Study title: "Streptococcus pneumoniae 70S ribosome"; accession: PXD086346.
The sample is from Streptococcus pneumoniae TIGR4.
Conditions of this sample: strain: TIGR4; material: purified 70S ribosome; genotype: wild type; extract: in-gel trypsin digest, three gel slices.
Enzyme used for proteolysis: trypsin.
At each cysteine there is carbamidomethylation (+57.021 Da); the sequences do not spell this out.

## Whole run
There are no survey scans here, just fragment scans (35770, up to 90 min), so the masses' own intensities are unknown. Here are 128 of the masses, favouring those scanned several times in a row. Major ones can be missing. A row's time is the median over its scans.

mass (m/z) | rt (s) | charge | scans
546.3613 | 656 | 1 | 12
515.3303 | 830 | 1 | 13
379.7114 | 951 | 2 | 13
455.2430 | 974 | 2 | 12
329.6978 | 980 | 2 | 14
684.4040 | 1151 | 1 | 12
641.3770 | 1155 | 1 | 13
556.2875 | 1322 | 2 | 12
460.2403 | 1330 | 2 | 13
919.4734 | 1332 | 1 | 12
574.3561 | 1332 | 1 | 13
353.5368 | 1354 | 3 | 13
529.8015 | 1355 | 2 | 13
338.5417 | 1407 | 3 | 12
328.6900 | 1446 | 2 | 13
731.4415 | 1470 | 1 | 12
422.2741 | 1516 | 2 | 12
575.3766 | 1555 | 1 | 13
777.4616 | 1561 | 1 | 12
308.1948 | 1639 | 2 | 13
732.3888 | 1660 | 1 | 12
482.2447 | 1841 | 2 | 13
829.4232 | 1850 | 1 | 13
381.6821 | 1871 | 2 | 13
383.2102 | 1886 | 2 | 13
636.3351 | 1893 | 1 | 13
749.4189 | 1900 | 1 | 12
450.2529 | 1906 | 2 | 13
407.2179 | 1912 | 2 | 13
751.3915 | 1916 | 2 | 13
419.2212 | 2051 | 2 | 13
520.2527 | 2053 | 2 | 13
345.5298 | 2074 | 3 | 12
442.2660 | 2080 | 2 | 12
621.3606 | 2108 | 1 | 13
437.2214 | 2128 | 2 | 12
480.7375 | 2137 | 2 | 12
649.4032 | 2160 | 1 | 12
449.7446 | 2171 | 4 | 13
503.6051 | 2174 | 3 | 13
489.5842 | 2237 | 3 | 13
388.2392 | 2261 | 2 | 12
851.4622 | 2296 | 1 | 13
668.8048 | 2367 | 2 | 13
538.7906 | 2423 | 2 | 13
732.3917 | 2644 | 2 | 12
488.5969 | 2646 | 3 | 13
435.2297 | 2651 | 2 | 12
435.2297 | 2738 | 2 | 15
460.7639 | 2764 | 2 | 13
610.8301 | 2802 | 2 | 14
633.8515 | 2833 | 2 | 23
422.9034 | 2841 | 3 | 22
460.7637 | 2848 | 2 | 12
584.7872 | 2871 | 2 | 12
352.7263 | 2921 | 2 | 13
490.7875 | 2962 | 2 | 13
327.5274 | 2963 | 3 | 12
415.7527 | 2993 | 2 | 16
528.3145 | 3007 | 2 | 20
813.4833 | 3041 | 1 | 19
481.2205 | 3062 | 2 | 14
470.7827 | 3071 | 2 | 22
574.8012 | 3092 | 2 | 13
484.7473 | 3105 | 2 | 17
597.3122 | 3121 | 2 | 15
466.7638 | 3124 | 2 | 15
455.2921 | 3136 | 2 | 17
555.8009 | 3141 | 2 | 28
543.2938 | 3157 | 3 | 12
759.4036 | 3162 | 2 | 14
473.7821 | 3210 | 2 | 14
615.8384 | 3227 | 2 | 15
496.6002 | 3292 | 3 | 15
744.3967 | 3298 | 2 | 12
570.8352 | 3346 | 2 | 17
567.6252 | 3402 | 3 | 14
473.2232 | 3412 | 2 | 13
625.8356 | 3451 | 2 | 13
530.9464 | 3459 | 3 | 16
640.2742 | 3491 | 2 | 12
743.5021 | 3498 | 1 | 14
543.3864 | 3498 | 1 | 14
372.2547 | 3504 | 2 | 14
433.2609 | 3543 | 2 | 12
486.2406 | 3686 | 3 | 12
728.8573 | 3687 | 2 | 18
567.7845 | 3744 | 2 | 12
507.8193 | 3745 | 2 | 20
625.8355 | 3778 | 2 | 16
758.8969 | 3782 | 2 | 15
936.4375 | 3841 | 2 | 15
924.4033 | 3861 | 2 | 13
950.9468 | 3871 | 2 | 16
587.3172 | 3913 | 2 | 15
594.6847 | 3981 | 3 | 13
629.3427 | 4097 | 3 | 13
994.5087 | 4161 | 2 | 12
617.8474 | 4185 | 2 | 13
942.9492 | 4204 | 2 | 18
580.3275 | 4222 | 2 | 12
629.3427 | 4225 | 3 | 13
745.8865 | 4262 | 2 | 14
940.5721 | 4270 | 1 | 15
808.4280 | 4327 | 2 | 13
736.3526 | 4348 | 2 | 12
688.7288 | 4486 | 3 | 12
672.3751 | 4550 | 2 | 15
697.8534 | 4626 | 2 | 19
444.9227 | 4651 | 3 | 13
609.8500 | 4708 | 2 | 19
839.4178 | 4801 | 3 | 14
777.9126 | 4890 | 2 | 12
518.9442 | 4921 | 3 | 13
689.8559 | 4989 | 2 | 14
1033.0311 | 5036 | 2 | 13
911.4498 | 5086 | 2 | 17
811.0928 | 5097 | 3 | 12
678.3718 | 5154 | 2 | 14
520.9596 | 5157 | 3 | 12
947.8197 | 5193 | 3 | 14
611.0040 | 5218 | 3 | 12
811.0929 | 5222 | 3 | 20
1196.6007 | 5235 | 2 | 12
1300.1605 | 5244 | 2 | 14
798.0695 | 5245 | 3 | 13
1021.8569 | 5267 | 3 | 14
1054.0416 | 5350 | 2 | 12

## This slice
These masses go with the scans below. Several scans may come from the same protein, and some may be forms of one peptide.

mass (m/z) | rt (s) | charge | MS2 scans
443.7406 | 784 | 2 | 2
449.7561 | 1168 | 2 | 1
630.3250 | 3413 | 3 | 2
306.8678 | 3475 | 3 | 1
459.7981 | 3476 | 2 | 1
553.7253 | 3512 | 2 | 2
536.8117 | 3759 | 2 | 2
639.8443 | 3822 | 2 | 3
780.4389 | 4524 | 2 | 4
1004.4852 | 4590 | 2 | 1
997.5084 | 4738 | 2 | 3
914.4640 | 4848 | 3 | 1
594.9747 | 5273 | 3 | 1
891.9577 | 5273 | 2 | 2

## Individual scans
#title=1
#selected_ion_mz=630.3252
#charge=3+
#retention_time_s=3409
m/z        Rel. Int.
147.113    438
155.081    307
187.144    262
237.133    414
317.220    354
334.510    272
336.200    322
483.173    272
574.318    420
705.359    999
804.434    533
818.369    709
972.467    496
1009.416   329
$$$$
Candidates:
- VHVHTEDPGLVMQEGLK, confident
Protein: DhaL domain-containing protein (SP_0443, A0A0H2UNS2)
Ion assignments:
705.359	y6
818.369	b7
804.434	y7
972.467	b9
147.113	y1
574.318	b5
237.133	b2
317.220	y3
336.200	b3
155.081	internal PG

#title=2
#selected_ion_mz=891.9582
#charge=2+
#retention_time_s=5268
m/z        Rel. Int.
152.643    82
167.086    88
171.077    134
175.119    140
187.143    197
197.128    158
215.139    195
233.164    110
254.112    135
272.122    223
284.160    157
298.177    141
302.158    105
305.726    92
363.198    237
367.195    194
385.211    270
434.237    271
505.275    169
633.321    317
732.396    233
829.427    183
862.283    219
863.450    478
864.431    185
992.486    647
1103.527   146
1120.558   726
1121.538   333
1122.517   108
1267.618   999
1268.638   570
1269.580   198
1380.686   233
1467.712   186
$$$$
Candidates:
- ITTSLFQEMVQAASTR, confident
Protein: DhaL domain-containing protein (SP_0443, A0A0H2UNS2)
Ion assignments:
1267.618	y11
1120.558	y10
992.486	y9
863.450	y8
633.321	y6
434.237	y4
385.211	b4-H2O
363.198	y3
732.396	y7
1380.686	y12
187.143	a2
215.139	b2
1467.712	y13
505.275	y5
197.128	b2-H2O
1103.527	y10-NH3
298.177	b3-H2O
175.119	y1

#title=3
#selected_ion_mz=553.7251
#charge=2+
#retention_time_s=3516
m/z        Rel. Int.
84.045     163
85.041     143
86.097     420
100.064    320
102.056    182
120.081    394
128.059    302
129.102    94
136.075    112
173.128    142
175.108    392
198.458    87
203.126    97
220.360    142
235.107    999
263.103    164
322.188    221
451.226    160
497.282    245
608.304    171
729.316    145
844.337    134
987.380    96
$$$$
Candidates:
- DFDYDEFR, confident
Protein: DhaL domain-containing protein (SP_0443, A0A0H2UNS2)
Ion assignments:
235.107	a2
120.081	imm(F)
322.188	y2
263.103	b2
84.045	imm(E-H2O)
451.226	y3
729.316	y5
844.337	y6
136.075	imm(Y)

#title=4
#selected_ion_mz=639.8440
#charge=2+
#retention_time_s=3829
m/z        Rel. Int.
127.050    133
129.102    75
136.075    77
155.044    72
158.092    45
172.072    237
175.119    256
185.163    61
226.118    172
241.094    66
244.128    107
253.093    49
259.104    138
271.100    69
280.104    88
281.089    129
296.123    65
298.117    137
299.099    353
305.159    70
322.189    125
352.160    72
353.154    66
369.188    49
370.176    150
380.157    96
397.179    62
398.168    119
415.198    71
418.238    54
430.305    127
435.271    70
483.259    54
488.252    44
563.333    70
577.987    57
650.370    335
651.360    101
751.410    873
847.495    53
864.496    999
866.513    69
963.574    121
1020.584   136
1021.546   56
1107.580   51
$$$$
Candidates:
- GNSGVITSQLFR, confident
Protein: DhaL domain-containing protein (SP_0443, A0A0H2UNS2)
Ion assignments:
864.496	y7
751.410	y6
299.099	b4-NH3
650.370	y5
175.119	y1
172.072	b2
226.118	internal SGV-H2O
259.104	b3
298.117	b4-H2O
1020.584	y9
322.189	y2
963.574	y8
398.168	b5-NH3
244.128	internal SGV
155.044	b2-NH3
415.198	b5
435.271	y3
305.159	y2-NH3
563.333	y4
241.094	b3-H2O
397.179	b5-H2O
158.092	y1-NH3

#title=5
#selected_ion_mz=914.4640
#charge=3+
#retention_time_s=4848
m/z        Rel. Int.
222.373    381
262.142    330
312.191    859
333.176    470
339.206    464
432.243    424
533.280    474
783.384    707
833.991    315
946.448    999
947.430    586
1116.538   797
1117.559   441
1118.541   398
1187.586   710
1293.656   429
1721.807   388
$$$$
Candidates:
- IKPQLSEPSVVDMEAGIYSYTVADK picked at isotope +1, probable
Protein: Cell division protein DivIB (divIB, Q97RU7)
Ion assignments:
946.448	y8
1116.538	y10
1187.586	y11
783.384	y7
333.176	y3
432.243	y4
262.142	y2

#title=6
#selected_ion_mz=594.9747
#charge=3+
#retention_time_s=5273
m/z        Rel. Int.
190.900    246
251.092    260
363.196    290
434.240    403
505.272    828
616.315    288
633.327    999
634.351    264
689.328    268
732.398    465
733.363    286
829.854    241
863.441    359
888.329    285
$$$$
The same neutral mass as scan 2, at another charge and at about the same time. Shared peaks include that scan's y3, y4, y5, y6, y7 and y8.
Candidates:
- ITTSLFQEMVQAASTR, probable
Protein: DhaL domain-containing protein (SP_0443, A0A0H2UNS2)
Ion assignments:
633.327	y6
505.272	y5
732.398	y7
434.240	y4
863.441	y8
363.196	y3
616.315	y6-NH3

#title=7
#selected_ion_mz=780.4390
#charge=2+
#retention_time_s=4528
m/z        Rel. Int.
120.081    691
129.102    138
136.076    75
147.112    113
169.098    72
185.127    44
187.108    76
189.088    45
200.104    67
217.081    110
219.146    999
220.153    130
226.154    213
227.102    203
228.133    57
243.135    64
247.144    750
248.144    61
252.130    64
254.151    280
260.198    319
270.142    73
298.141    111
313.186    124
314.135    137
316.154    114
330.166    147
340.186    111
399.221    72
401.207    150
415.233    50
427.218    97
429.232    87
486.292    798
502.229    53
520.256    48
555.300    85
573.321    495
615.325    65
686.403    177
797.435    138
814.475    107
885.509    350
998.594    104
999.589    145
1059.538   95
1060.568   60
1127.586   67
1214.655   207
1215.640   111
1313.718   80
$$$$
Candidates:
- VFVSELAQISPELK, confident
Protein: Cell division protein DivIB (divIB, Q97RU7)
Ion assignments:
219.146	a2
486.292	y4
247.144	b2
120.081	imm(F)
573.321	y5
885.509	y8
260.198	y2
1214.655	y11
227.102	internal PE
686.403	y6
330.166	internal SEL
129.102	y1-H2O
797.435	y7-NH3
314.135	internal SPE
313.186	internal LAQ
147.112	y1
340.186	internal PEL
217.081	internal SE
814.475	y7
998.594	y9
427.218	internal ISPE
429.232	internal VSEL
1313.718	y12
187.108	internal VS
169.098	internal VS-H2O
399.221	y7-NH3²⁺
200.104	internal AQ
243.135	internal EL
415.233	b4-H2O
189.088	internal SE-CO
185.127	internal LA

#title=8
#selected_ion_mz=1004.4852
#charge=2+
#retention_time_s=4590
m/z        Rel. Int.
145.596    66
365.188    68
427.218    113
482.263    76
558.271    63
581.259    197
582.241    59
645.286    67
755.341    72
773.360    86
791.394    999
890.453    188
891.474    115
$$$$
Candidates:
- LTMNDSDEVLVPLSEMSK, possible
Protein: Cell division protein DivIB (divIB, Q97RU7), if the peptide is right
Ion assignments:
791.394	y7
581.259	y5
890.453	y8
427.218	internal PLSE
365.188	y3

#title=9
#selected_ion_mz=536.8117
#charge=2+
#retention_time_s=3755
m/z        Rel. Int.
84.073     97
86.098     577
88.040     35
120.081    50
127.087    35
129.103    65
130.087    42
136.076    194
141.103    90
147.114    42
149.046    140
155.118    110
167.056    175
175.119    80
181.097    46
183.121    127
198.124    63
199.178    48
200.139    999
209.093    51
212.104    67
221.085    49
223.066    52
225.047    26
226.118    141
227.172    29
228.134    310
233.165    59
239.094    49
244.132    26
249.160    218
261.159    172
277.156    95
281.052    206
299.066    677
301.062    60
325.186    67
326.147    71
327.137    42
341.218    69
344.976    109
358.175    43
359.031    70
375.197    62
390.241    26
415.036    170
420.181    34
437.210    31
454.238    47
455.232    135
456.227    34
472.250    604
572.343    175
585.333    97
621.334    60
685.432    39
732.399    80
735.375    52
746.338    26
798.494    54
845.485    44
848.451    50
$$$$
Candidates:
- NIIFLPNNK, confident
Protein: DhaL domain-containing protein (SP_0443, A0A0H2UNS2)
Ion assignments:
200.139	a2
472.250	y4
86.098	imm(L/I)
228.134	b2
261.159	internal IF
585.333	y5
732.399	y6
326.147	internal PNN
341.218	b3
325.186	internal LPN
212.104	internal PN
129.103	y1-H2O
375.197	y3
233.165	internal IF-CO
120.081	imm(F)
454.238	y4-H2O
845.485	y7
358.175	y3-NH3
130.087	y1-NH3
147.114	y1
244.132	y2-NH3

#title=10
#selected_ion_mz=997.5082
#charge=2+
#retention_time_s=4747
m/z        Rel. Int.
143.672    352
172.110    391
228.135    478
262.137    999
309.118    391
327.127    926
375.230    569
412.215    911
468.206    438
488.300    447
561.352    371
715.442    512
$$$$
Candidates:
- QASGIQDSDYTINLLLDK, possible
Protein: Cell division protein DivIB (divIB, Q97RU7), if the peptide is right
Ion assignments:
262.137	y2
327.127	b4-NH3
375.230	y3
715.442	y6
228.135	internal IN
488.300	y4
172.110	a2

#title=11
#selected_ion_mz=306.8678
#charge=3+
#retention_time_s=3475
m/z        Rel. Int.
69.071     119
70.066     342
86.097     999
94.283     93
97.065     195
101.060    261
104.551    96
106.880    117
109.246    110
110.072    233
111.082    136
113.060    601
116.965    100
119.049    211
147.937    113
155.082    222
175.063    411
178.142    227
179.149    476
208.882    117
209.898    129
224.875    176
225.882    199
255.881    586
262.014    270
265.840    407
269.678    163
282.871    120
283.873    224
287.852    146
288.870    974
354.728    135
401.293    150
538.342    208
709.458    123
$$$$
Candidates:
- IPGIHILR, probable
Protein: Cell division protein DivIB (divIB, Q97RU7)
Ion assignments:
86.097	imm(L/I)
70.066	imm(P)
110.072	imm(H)
538.342	y4
269.678	y4²⁺
401.293	y3
354.728	y6²⁺

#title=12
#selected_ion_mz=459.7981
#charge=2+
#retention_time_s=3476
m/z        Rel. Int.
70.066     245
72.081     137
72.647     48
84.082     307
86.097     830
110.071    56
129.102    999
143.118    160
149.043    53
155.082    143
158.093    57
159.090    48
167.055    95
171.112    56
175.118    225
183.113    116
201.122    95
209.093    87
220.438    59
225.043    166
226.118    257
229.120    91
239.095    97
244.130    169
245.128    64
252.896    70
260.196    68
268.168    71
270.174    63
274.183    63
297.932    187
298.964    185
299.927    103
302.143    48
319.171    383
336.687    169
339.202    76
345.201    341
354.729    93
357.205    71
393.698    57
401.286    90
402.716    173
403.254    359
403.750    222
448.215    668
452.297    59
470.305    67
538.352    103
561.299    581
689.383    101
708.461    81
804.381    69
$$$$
The same neutral mass as scan 11, in a different charge state and at about the same time. Shared peaks include that scan's y3, y4 and y6²⁺.
Candidates:
- IPGIHILR, confident
Protein: Cell division protein DivIB (divIB, Q97RU7)
Ion assignments:
86.097	imm(L/I)
403.254	y7²⁺
70.066	imm(P)
175.118	y1
538.352	y4
354.729	y6²⁺
401.286	y3
708.461	y6
268.168	b3
158.093	y1-NH3
110.071	imm(H)

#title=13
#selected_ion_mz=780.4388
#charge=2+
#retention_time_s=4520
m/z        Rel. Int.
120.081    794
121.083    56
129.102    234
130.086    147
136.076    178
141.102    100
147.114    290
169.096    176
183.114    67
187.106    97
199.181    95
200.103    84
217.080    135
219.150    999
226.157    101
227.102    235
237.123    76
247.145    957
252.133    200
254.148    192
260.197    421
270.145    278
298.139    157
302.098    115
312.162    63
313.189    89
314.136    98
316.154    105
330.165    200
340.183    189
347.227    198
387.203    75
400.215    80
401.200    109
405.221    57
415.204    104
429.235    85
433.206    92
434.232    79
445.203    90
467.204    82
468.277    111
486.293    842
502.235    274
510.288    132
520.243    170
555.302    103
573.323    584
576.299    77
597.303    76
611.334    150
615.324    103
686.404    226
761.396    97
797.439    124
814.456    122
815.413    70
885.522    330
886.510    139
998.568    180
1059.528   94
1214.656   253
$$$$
Same precursor as scan 7 and at about the same time. Shared peaks include that scan's b2, y1, y2, y4, y5, y6, y7 and y11.
Candidates:
- VFVSELAQISPELK, confident
Protein: Cell division protein DivIB (divIB, Q97RU7)
Ion assignments:
219.150	a2
247.145	b2
486.293	y4
120.081	imm(F)
573.323	y5
260.197	y2
147.114	y1
1214.656	y11
227.102	internal PE
129.102	y1-H2O
686.404	y6
330.165	internal SEL
169.096	internal VS-H2O
130.086	y1-NH3
217.080	internal SE
797.439	y7-NH3
814.456	y7
468.277	y4-H2O
401.200	internal SELA
314.136	internal SPE
187.106	internal VS
313.189	internal LAQ
429.235	internal VSEL
200.103	internal AQ
121.083	imm(F) iso1

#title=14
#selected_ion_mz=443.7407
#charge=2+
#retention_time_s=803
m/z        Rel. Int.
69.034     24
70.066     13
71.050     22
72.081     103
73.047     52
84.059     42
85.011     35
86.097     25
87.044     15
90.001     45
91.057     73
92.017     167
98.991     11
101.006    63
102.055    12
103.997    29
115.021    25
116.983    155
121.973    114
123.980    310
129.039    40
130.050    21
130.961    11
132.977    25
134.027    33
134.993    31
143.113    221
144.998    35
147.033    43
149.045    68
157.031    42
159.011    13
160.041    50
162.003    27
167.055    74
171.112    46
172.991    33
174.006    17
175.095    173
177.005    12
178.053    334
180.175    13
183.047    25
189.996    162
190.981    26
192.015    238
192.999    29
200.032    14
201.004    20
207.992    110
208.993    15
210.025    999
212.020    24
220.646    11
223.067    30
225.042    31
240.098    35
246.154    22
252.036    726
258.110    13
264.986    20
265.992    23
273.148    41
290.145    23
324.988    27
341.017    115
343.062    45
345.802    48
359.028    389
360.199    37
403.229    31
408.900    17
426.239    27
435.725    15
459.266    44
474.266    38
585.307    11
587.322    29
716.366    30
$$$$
Candidates:
- AVEQVNAR, probable
Protein: DhaL domain-containing protein (SP_0443, A0A0H2UNS2)
Ion assignments:
72.081	imm(V)
171.112	b2
459.266	y4
360.199	y3
716.366	y6
587.322	y5
246.154	y2
102.055	imm(E)

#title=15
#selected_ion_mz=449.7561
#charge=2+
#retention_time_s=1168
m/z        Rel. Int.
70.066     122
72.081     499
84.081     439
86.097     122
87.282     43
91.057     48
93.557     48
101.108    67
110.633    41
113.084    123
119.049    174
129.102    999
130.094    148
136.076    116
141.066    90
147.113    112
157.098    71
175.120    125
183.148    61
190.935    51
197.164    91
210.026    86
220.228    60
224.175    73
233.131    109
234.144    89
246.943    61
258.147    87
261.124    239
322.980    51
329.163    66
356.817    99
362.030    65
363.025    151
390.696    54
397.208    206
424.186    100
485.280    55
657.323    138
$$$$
Candidates:
- KLPYYSK, probable
Protein: Cell division protein DivIB (divIB, Q97RU7)
Ion assignments:
129.102	y1-H2O
84.081	imm(K-NH3)
397.208	y3
657.323	y5
86.097	imm(L/I)
70.066	imm(P)
136.076	imm(Y)
147.113	y1
424.186	internal PYY
234.144	y2
224.175	b2-H2O
101.108	a1
329.163	y5²⁺
485.280	b4-NH3

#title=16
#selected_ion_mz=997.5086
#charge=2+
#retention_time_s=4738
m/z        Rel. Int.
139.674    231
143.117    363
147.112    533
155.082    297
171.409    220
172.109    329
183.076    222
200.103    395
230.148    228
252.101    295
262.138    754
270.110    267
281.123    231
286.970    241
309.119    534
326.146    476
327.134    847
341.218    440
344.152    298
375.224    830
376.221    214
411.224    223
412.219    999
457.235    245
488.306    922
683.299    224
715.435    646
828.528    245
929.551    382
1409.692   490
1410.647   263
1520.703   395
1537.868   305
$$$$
Candidates:
- QASGIQDSDYTINLLLDK, confident
Protein: Cell division protein DivIB (divIB, Q97RU7)
Ion assignments:
488.306	y4
327.134	b4-NH3
375.224	y3
262.138	y2
715.435	y6
147.112	y1
1409.692	y12
326.146	b4-H2O
341.218	internal INL
200.103	b2
929.551	y8
172.109	a2
344.152	b4
270.110	b3-NH3
828.528	y7
457.235	b5
683.299	b7-NH3
183.076	b2-NH3

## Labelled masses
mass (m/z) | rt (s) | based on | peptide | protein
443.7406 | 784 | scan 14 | AVEQVNAR | DhaL domain-containing protein (A0A0H2UNS2)
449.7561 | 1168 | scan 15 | KLPYYSK | divIB
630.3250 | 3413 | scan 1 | VHVHTEDPGLVMQEGLK | DhaL domain-containing protein (A0A0H2UNS2)
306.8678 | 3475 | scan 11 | IPGIHILR | divIB
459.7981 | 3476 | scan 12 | IPGIHILR | divIB
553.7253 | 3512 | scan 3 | DFDYDEFR | DhaL domain-containing protein (A0A0H2UNS2)
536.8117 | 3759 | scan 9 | NIIFLPNNK | DhaL domain-containing protein (A0A0H2UNS2)
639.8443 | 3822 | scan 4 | GNSGVITSQLFR | DhaL domain-containing protein (A0A0H2UNS2)
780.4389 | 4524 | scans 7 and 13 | VFVSELAQISPELK | divIB
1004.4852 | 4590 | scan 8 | LTMNDSDEVLVPLSEMSK (uncertain) | divIB, if the peptide is right
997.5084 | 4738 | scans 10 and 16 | QASGIQDSDYTINLLLDK | divIB
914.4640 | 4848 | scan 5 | IKPQLSEPSVVDMEAGIYSYTVADK picked at isotope +1 | divIB
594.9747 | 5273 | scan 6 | ITTSLFQEMVQAASTR | DhaL domain-containing protein (A0A0H2UNS2)
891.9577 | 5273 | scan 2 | ITTSLFQEMVQAASTR | DhaL domain-containing protein (A0A0H2UNS2)

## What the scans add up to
- Scans 1, 2, 3, 4, 6, 9 and 14: 6 peptides of DhaL domain-containing protein (SP_0443, A0A0H2UNS2). These scans cover residues 4-19, 80-91, 260-267, 288-304 and 380-396 of its 555 residues.
- Scans 5, 7, 11, 12, 13, 15 and 16: 5 peptides of Cell division protein DivIB (divIB, Q97RU7). These scans cover residues 126-133, 176-193, 274-287 and 325-356 of its 399 residues. Scans 8 and 10 may belong here too.